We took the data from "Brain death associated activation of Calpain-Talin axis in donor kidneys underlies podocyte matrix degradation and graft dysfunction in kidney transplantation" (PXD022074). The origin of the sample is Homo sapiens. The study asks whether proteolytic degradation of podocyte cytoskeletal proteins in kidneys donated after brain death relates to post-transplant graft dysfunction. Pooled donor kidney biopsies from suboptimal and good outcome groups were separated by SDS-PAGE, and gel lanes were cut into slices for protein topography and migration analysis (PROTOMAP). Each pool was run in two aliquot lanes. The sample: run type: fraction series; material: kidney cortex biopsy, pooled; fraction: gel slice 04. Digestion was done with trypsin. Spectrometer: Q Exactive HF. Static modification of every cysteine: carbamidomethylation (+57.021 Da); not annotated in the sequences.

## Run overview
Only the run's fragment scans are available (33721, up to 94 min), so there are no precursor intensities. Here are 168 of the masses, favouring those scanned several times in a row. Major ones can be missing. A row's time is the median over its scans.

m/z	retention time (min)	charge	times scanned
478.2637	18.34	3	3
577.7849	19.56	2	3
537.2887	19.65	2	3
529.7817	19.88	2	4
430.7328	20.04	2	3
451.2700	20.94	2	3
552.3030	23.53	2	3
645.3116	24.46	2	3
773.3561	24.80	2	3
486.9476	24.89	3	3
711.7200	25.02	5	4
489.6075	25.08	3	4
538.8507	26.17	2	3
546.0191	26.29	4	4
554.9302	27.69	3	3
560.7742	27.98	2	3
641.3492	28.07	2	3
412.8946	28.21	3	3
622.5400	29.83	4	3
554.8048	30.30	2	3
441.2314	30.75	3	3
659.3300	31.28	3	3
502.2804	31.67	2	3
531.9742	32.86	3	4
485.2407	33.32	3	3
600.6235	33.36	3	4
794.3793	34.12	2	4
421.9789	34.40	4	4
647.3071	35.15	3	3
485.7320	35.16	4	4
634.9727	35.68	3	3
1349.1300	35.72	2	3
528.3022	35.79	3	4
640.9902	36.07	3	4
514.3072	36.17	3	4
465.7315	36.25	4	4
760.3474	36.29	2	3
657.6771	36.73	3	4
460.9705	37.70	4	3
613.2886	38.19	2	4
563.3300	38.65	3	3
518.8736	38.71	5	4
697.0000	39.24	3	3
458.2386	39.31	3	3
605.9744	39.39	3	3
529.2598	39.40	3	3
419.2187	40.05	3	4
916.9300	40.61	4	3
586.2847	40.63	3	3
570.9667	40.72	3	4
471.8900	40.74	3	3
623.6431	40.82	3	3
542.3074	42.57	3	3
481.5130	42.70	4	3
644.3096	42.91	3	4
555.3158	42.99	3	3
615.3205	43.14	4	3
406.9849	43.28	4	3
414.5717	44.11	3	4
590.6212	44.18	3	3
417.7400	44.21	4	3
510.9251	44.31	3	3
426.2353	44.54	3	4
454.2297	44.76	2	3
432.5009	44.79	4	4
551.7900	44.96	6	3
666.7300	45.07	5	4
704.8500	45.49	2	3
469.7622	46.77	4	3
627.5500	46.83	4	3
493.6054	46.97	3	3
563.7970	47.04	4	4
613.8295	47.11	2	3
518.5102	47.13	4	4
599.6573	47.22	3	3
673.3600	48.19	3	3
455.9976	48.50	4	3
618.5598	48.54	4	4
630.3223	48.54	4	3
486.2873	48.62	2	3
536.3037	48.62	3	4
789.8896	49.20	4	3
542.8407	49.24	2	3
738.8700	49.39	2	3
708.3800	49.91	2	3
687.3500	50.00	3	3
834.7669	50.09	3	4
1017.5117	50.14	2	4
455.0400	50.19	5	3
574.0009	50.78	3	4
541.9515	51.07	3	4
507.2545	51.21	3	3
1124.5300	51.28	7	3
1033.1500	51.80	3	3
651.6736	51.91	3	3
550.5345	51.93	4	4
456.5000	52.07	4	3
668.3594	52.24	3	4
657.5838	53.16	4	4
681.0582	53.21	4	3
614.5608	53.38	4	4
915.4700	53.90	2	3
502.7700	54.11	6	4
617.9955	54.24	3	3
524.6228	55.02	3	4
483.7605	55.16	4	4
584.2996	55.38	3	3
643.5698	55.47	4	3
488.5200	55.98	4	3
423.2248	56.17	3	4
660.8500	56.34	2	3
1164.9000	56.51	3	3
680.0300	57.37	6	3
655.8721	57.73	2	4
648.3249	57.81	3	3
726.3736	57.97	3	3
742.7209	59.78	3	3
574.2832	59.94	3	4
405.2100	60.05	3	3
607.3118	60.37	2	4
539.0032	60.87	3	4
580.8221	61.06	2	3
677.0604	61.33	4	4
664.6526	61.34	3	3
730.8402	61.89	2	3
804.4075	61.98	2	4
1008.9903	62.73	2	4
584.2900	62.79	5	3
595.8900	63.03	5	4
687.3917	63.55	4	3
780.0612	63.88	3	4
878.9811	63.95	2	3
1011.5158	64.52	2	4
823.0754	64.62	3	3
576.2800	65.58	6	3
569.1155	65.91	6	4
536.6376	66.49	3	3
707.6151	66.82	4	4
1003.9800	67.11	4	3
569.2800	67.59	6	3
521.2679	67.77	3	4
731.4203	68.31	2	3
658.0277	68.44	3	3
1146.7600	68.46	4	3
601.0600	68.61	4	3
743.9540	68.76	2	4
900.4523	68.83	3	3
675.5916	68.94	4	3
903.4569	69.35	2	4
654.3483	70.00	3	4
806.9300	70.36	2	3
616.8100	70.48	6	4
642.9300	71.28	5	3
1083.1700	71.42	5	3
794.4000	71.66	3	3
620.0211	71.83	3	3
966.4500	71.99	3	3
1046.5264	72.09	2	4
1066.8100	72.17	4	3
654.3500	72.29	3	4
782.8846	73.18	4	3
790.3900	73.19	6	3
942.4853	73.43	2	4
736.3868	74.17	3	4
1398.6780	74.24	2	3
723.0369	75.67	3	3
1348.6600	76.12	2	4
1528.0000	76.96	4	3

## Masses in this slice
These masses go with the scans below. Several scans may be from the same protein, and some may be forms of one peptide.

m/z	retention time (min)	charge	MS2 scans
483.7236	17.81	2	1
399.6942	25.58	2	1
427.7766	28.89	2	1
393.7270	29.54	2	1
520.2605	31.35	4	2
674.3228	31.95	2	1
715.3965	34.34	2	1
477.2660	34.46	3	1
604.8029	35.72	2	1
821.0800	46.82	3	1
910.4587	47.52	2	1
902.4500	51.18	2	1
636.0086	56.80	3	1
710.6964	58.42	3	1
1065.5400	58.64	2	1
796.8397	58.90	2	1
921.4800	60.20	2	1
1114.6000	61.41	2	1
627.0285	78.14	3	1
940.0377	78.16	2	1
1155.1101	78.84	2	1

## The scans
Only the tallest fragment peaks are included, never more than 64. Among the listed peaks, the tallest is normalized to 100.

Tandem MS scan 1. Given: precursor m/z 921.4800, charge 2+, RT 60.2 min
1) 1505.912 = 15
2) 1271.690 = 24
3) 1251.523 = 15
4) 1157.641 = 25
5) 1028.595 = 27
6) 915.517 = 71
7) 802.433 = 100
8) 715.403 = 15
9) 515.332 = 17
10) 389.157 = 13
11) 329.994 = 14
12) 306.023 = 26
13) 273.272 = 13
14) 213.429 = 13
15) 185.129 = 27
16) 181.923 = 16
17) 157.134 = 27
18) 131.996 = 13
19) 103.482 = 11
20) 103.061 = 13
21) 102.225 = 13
Best match: ALEEQNELLSAELGGLR
Estimated probability: 0.99
Peak annotations:
157.134 → a2+
185.129 → b2+
515.332 → y5+
715.403 → y7+
802.433 → y8+
915.517 → y9+
1028.595 → y10+
1157.641 → y11+
1271.690 → y12+

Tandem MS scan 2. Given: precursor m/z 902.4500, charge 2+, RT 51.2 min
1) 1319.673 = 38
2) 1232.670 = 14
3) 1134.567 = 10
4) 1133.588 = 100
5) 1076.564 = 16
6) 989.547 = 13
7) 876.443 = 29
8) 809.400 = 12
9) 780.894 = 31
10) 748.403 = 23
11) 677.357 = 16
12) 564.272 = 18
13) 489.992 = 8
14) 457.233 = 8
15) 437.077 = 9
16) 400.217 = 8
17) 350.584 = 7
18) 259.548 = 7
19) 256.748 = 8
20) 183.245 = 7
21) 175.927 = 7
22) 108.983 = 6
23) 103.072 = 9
Best match: WGPGSSVGSLQALSSSQR
Estimated probability: 0.99
Peak annotations:
400.217 → int. SLQA
564.272 → y5+
677.357 → y6+
748.403 → y7+
780.894 → y16++
809.400 → y17++
876.443 → y8+
989.547 → y9+
1076.564 → y10+
1133.588 → y11+
1232.670 → y12+
1319.673 → y13+

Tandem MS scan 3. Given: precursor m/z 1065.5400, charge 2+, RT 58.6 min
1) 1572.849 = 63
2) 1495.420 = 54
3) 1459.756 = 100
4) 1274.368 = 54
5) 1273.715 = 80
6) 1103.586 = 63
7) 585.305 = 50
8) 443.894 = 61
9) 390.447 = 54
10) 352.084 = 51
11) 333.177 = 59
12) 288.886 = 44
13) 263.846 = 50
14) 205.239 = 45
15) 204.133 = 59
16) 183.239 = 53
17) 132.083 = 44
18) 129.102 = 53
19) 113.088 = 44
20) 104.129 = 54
Best match: GEGEGQIWGLVEKETAIEGK
Estimated probability: 0.90
Peak annotations:
129.102 → y1-H2O+
204.133 → y2+
333.177 → y3+
1103.586 → y10+
1273.715 → y12+
1459.756 → y13+
1572.849 → y14+

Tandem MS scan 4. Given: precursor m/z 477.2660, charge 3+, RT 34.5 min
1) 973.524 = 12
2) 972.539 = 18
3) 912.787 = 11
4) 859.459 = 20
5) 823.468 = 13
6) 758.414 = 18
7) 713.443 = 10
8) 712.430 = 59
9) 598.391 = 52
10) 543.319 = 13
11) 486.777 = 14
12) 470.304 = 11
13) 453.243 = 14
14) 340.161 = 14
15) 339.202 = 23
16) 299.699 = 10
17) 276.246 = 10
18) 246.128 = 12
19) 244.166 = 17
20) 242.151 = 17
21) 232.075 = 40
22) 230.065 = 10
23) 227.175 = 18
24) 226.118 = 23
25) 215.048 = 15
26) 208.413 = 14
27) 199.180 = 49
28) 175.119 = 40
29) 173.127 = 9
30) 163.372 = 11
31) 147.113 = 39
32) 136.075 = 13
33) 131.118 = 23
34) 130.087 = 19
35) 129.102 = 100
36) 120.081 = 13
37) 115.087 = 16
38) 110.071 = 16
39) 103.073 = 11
Best match: ACLILTTQREPK
Estimated probability: 0.99
Peak annotations:
129.102 → y1-H2O+
130.087 → y1-NH3+
147.113 → y1+
232.075 → b2+
244.166 → y2+
486.777 → y8++
543.319 → y9++
758.414 → y6+
859.459 → y7+
972.539 → y8+

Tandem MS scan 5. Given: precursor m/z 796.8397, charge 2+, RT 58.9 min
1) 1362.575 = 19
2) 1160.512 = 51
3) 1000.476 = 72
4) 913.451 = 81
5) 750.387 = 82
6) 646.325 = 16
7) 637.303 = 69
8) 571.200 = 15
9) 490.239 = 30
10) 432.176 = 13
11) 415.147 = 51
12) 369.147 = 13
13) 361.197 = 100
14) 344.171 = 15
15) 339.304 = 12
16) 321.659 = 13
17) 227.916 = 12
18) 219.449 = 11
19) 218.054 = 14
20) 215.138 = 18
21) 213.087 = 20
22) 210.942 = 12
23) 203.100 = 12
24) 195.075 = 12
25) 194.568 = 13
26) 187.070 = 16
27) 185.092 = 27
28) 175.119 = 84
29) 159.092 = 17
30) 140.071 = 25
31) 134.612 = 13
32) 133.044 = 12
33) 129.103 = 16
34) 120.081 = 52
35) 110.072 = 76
Best match: ETSDCSYLFEWR
Estimated probability: 0.99
Peak annotations:
120.081 → immonium F
159.092 → immonium W
175.119 → y1+
203.100 → a2+
213.087 → b2-H2O+
344.171 → y2-NH3+
361.197 → y2+
415.147 → b4-H2O+
490.239 → y3+
637.303 → y4+
750.387 → y5+
913.451 → y6+
1000.476 → y7+
1160.512 → y8+
1362.575 → y10+

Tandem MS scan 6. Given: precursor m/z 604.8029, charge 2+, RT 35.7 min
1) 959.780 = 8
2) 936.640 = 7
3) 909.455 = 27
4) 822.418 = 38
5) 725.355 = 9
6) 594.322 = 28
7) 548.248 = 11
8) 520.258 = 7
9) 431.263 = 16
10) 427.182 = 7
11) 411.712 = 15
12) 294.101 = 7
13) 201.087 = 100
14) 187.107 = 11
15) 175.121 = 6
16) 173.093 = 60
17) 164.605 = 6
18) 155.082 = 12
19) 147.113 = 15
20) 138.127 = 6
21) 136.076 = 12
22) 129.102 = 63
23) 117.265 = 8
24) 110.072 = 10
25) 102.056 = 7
Best match: AEVSPMYGVQK
Estimated probability: 0.99
Peak annotations:
102.056 → immonium E
129.102 → y1-H2O+
136.076 → immonium Y
147.113 → y1+
173.093 → a2+
187.107 → int. VS
201.087 → b2+
411.712 → y7++
431.263 → y4+
594.322 → y5+
725.355 → y6+
822.418 → y7+
909.455 → y8+

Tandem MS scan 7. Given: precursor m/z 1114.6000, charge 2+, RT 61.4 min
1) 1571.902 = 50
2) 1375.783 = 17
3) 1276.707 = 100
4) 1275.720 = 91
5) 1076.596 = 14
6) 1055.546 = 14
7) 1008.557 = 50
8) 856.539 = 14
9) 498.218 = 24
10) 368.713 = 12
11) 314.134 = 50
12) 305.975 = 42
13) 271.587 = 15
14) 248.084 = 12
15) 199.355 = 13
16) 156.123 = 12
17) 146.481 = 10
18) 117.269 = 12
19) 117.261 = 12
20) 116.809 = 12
Best match: unidentified

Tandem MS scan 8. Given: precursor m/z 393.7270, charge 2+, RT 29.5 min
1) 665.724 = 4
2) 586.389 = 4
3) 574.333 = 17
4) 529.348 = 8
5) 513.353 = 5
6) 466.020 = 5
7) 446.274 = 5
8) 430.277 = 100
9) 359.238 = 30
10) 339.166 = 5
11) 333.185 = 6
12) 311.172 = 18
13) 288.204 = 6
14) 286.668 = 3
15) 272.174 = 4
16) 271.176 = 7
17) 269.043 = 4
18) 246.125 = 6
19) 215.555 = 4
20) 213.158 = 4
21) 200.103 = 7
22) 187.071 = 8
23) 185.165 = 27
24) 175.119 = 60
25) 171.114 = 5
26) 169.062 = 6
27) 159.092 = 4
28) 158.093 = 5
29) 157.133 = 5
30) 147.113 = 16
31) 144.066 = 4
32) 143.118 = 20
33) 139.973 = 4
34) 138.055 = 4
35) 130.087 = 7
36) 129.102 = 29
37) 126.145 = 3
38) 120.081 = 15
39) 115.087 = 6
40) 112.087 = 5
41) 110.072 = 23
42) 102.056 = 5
Best match: EGAVAALR
Estimated probability: 0.99
Peak annotations:
102.056 → a1+
112.087 → immonium R-NH3
143.118 → int. AV-CO
158.093 → y1-NH3+
169.062 → b2-H2O+
171.114 → int. AV
175.119 → y1+
187.071 → b2+
271.176 → y2-NH3+
288.204 → y2+
339.166 → b4-H2O+
359.238 → y3+
430.277 → y4+
529.348 → y5+

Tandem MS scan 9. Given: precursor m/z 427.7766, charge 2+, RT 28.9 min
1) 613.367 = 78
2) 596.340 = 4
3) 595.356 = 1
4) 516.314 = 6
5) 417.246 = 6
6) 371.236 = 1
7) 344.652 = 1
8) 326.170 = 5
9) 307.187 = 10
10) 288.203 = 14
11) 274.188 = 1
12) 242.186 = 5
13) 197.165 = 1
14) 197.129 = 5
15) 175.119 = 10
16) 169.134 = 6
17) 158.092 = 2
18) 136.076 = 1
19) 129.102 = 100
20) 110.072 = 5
Best match: LKPVELR
Estimated probability: 0.99
Peak annotations:
158.092 → y1-NH3+
169.134 → int. PV-CO
175.119 → y1+
197.129 → int. PV
242.186 → b2+
288.203 → y2+
307.187 → y5++
326.170 → int. PVE
371.236 → y6++
417.246 → y3+
516.314 → y4+
595.356 → y5-H2O+
596.340 → y5-NH3+
613.367 → y5+

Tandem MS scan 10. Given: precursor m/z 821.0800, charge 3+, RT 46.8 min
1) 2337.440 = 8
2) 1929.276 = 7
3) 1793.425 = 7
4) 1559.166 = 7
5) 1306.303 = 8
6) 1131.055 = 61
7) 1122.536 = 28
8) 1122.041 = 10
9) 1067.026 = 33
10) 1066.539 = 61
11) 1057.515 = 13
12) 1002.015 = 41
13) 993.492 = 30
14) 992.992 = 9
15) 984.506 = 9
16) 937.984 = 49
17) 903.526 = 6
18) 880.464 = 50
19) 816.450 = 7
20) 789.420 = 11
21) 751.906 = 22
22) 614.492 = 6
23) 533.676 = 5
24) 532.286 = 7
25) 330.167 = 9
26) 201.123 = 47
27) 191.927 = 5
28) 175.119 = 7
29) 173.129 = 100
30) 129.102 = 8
Best match: SLEEQDQETLRTLEKETQQR
Estimated probability: 0.99
Peak annotations:
173.129 → a2+
175.119 → y1+
201.123 → b2+
330.167 → b3+
532.286 → y4+
751.906 → y12++
789.420 → y6+
816.450 → y13++
880.464 → y14++
937.984 → y15++
992.992 → y16-H2O++
993.492 → y16-NH3++
1002.015 → y16++
1057.515 → y17-H2O++
1066.539 → y17++
1122.041 → y18-H2O++
1122.536 → y18-NH3++
1131.055 → y18++

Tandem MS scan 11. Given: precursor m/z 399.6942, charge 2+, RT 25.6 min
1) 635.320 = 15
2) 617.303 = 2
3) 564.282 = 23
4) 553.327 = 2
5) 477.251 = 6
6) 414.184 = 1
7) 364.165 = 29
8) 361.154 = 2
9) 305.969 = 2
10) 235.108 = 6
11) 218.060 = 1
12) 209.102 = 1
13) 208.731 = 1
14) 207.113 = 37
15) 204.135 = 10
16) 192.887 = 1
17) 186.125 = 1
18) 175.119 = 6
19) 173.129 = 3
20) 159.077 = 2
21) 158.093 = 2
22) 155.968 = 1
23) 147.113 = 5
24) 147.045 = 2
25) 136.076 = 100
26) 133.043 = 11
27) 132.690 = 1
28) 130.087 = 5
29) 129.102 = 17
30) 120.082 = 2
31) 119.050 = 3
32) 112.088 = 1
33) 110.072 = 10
Best match: YASLCGK
Estimated probability: 0.99
Peak annotations:
129.102 → y1-H2O+
130.087 → y1-NH3+
133.043 → immonium C(cam)
136.076 → immonium Y
147.113 → y1+
159.077 → int. AS
186.125 → y2-H2O+
204.135 → y2+
207.113 → a2+
218.060 → int. CG
235.108 → b2+
361.154 → int. SLC
364.165 → y3+
477.251 → y4+
564.282 → y5+
617.303 → y6-H2O+
635.320 → y6+

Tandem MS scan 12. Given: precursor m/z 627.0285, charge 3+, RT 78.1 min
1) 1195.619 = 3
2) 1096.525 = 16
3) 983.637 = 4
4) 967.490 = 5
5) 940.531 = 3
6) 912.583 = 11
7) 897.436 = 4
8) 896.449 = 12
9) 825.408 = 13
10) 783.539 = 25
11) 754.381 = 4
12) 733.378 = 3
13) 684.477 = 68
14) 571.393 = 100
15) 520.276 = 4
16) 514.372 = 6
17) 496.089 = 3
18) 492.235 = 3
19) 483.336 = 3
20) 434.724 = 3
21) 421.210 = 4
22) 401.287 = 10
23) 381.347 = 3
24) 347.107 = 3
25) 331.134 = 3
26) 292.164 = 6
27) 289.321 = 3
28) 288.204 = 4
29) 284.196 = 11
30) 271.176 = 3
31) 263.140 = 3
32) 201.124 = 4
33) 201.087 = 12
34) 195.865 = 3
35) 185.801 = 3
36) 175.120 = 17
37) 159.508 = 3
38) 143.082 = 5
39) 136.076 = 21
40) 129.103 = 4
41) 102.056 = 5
Best match: YKEVYAAAAEVLGLILR
Estimated probability: 0.99
Peak annotations:
102.056 → immonium E
136.076 → immonium Y
143.082 → int. AA
175.120 → y1+
201.087 → int. AE
263.140 → int. VY
271.176 → y2-NH3+
284.196 → int. LGL
288.204 → y2+
292.164 → b2+
401.287 → y3+
421.210 → b3+
514.372 → y4+
520.276 → b4+
571.393 → y5+
684.477 → y6+
754.381 → b6+
783.539 → y7+
825.408 → b7+
896.449 → b8+
912.583 → y8+
967.490 → b9+
983.637 → y9+
1096.525 → b10+
1195.619 → b11+

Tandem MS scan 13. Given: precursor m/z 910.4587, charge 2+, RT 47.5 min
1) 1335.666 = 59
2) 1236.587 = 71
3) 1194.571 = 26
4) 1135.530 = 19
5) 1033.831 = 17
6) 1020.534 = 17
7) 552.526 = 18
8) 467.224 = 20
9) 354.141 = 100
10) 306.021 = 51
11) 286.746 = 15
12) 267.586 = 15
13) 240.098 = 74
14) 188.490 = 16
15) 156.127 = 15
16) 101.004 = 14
Best match: unidentified

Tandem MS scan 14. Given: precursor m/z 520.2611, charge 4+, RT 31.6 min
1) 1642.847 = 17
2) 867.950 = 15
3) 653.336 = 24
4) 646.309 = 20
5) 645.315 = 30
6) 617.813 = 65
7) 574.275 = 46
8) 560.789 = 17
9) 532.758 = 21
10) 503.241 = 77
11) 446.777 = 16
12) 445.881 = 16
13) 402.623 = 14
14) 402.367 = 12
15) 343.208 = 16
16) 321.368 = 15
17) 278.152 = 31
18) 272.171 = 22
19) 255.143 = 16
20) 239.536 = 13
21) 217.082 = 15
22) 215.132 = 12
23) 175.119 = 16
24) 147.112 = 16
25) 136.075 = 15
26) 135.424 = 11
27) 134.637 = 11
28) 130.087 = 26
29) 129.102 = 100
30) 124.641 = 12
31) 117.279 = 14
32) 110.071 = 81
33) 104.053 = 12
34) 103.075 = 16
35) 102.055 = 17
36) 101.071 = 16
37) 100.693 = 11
Best match: VAHEEERVGLNAQAACAPR
Estimated probability: 0.99
Peak annotations:
101.071 → immonium Q
102.055 → immonium E
110.071 → immonium H
175.119 → y1+
255.143 → y2-NH3+
272.171 → y2+
343.208 → y3+
503.241 → y4+
560.789 → b10++
574.275 → y5+
617.813 → b11++
645.315 → y6+
653.336 → b12++

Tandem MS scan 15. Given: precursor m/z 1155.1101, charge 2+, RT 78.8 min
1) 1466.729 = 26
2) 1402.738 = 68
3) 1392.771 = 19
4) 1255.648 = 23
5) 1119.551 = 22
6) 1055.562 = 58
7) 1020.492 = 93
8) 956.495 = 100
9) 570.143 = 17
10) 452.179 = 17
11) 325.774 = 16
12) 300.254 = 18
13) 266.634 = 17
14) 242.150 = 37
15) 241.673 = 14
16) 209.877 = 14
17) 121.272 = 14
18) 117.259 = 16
Best match: GALLFNNIFSIVPAILM[Oxidation]GCSR
Estimated probability: 0.60
Peak annotations:
242.150 → b3+
956.495 → y9-CH4SO+
1020.492 → y9+
1055.562 → y10-CH4SO+
1119.551 → y10+
1466.729 → y13+

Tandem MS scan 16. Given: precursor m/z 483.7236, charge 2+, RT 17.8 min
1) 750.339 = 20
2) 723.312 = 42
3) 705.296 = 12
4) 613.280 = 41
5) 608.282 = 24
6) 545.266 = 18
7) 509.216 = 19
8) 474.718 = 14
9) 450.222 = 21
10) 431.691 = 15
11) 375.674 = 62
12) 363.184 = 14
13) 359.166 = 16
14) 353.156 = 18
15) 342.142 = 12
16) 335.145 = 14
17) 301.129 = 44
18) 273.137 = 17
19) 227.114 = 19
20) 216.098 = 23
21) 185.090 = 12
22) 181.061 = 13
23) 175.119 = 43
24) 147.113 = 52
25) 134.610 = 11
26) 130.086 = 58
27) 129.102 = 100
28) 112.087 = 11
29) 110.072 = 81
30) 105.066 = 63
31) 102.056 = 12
Best match: SRDVSCSR
Estimated probability: 0.98
Peak annotations:
112.087 → immonium R-NH3
175.119 → y1+
227.114 → b2-NH3+
273.137 → b5++
342.142 → b3-NH3+
353.156 → b6++
359.166 → b3+
431.691 → y7-NH3++
474.718 → parent-H2O++
509.216 → y4+
545.266 → b5+
608.282 → y5+
705.296 → b6+
723.312 → y6+

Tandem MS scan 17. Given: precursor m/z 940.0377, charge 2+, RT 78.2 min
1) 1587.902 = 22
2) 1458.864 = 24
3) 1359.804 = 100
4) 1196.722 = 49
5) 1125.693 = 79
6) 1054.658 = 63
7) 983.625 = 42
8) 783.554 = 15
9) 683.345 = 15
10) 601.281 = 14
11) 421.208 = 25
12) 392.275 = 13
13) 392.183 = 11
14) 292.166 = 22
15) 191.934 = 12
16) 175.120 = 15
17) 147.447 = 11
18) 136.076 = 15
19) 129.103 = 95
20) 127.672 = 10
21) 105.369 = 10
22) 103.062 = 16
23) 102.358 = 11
The same neutral mass as scan 12, in a different charge state and at about the same time. Recurring here: that scan's b2+, b3+, y1+, y7+ and y9+.
Best match: YKEVYAAAAEVLGLILR
Estimated probability: 0.99
Peak annotations:
136.076 → immonium Y
175.120 → y1+
292.166 → b2+
392.183 → int. EVY
421.208 → b3+
683.345 → b5+
783.554 → y7+
983.625 → y9+
1054.658 → y10+
1125.693 → y11+
1196.722 → y12+
1359.804 → y13+
1458.864 → y14+
1587.902 → y15+

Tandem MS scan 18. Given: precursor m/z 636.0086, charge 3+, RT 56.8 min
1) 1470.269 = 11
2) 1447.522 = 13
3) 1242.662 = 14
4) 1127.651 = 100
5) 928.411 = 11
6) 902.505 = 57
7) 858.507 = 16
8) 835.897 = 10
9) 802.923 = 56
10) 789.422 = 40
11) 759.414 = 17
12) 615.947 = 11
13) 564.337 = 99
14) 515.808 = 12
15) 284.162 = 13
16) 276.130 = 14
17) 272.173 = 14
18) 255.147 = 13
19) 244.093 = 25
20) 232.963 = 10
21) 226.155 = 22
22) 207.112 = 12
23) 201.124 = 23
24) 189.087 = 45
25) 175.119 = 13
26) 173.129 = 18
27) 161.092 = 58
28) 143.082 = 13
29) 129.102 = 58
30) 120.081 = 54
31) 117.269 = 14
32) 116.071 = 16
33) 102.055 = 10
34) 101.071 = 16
Best match: TSLSFQDPKLELQFPR
Estimated probability: 0.99
Peak annotations:
101.071 → immonium Q
102.055 → immonium E
120.081 → immonium F
161.092 → a2+
173.129 → int. SL-CO
175.119 → y1+
189.087 → b2+
201.124 → int. SL
226.155 → int. PK
244.093 → int. QD
255.147 → y2-NH3+
272.173 → y2+
284.162 → b3-H2O+
515.808 → y8++
564.337 → y9++
759.414 → y12++
789.422 → y6+
802.923 → y13++
902.505 → y7+
1127.651 → y9+
1242.662 → y10+

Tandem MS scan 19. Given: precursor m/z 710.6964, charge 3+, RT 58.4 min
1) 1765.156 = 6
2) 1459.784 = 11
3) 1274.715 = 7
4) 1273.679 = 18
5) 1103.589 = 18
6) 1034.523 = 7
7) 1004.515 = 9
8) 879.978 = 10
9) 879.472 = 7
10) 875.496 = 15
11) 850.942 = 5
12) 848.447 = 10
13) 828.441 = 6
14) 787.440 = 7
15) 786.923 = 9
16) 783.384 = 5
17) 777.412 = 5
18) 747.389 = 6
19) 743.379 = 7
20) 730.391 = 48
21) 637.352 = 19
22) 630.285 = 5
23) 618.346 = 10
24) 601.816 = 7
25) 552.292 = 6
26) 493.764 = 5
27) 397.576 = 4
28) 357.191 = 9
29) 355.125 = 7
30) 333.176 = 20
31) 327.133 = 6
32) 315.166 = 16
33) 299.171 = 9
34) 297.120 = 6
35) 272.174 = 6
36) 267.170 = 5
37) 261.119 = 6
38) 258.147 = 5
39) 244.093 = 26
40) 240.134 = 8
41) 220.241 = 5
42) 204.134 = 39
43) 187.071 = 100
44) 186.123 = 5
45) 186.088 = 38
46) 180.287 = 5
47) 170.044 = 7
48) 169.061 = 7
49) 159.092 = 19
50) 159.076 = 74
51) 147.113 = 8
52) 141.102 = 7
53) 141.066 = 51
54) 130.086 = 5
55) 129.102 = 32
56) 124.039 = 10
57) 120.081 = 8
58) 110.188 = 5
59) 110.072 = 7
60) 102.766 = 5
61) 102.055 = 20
The same neutral mass as scan 3, at another charge and at about the same time. Shared peaks include that scan's y2+, y3+, y10+ and y13+.
Best match: GEGEGQIWGLVEKETAIEGK
Estimated probability: 0.99
Peak annotations:
102.055 → immonium E
129.102 → y1-H2O+
130.086 → y1-NH3+
147.113 → y1+
159.076 → a2+
159.092 → immonium W
169.061 → b2-H2O+
186.088 → int. GQ
186.123 → y2-H2O+
187.071 → b2+
204.134 → y2+
244.093 → b3+
299.171 → int. GQI
315.166 → y3-H2O+
333.176 → y3+
355.125 → b4-H2O+
357.191 → int. IWG
493.764 → y9-H2O++
618.346 → y6+
637.352 → y12++
730.391 → y13++
747.389 → y7+
879.472 → y16++
879.978 → y16++ iso1
1004.515 → y9+
1103.589 → y10+
1459.784 → y13+

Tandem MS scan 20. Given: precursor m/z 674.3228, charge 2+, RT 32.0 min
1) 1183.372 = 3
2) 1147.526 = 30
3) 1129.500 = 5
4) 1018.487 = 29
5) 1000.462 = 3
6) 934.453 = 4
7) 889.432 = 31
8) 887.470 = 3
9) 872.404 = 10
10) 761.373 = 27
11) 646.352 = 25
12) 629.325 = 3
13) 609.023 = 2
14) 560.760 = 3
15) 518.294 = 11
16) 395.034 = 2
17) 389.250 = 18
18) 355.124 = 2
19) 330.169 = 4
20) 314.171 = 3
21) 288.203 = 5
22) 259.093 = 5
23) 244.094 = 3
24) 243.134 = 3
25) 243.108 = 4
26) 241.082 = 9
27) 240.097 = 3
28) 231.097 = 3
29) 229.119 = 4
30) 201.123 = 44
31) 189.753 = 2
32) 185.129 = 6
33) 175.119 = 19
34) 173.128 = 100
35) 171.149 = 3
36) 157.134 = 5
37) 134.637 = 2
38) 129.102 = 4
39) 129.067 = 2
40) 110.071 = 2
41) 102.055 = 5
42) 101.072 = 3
Against scan 10, the neutral mass is about 1113.59 Da lighter. The peaks in common include that scan's b2+, b3+ and y1+.
Best match: SLEEQDQETLR
Estimated probability: 0.99
Peak annotations:
101.072 → immonium Q
102.055 → immonium E
173.128 → a2+
175.119 → y1+
201.123 → b2+
231.097 → int. ET
241.082 → int. EE-H2O
243.134 → int. LE
244.094 → int. QD
259.093 → int. EE
288.203 → y2+
330.169 → b3+
389.250 → y3+
518.294 → y4+
629.325 → y5-NH3+
646.352 → y5+
761.373 → y6+
872.404 → y7-NH3+
889.432 → y7+
1000.462 → y8-H2O+
1018.487 → y8+
1147.526 → y9+

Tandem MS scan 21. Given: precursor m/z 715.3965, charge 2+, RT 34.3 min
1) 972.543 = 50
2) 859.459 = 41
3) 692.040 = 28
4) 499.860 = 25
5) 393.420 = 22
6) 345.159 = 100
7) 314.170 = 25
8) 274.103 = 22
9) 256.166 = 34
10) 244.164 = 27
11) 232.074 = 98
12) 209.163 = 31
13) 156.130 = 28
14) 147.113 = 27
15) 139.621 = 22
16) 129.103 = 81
The same neutral mass as scan 4, at another charge and at about the same time. Shared peaks include scan 4's b2+, y1+, y2+, y7+ and y8+.
Best match: ACLILTTQREPK
Estimated probability: 0.99
Peak annotations:
129.103 → y1-H2O+
147.113 → y1+
232.074 → b2+
244.164 → y2+
345.159 → b3+
859.459 → y7+
972.543 → y8+

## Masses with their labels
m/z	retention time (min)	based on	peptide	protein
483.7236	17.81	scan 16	SRDVSCSR	MYADM
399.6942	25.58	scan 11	YASLCGK	MTOR
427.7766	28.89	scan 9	LKPVELR	PRKDC (or a close relative)
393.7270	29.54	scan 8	EGAVAALR	MTOR
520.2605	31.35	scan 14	VAHEEERVGLNAQAACAPR	NES
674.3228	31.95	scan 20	SLEEQDQETLR	NES
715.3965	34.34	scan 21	ACLILTTQREPK	MTOR
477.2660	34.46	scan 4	ACLILTTQREPK	MTOR
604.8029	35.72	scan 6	AEVSPMYGVQK	GHITM
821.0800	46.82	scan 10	SLEEQDQETLRTLEKETQQR	NES
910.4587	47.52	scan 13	unlabelled	-
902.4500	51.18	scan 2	WGPGSSVGSLQALSSSQR	NES
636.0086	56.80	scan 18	TSLSFQDPKLELQFPR	NES
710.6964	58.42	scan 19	GEGEGQIWGLVEKETAIEGK	NES
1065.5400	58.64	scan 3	GEGEGQIWGLVEKETAIEGK	NES
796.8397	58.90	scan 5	ETSDCSYLFEWR	IGF2R
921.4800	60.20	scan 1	ALEEQNELLSAELGGLR	NES
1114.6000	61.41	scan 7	unlabelled	-
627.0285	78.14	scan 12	YKEVYAAAAEVLGLILR	PRKDC
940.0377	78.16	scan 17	YKEVYAAAAEVLGLILR	PRKDC
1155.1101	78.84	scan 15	GALLFNNIFSIVPAILM[Oxidation]GCSR (uncertain)	SLC2A5, if the peptide is right

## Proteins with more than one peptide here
- Scans 1, 2, 3, 10, 14, 18, 19 and 20: 7 peptides of Nestin (NES, P48681). These scans cover residues 28-44, 142-160, 322-337, 495-514, 746-765 and 1437-1454 of its 1621 residues.
- Scans 4, 8, 11 and 21: 3 peptides of Serine/threonine-protein kinase mTOR (MTOR, P42345). These scans cover residues 207-226 and 1656-1662 of its 2549 residues.
- Scans 9, 12 and 17: 2 peptides of DNA-dependent protein kinase catalytic subunit (PRKDC, P78527). These scans cover residues 2312-2328 and 2446-2452 of its 4128 residues. 1 of the peptides could also come from a close relative.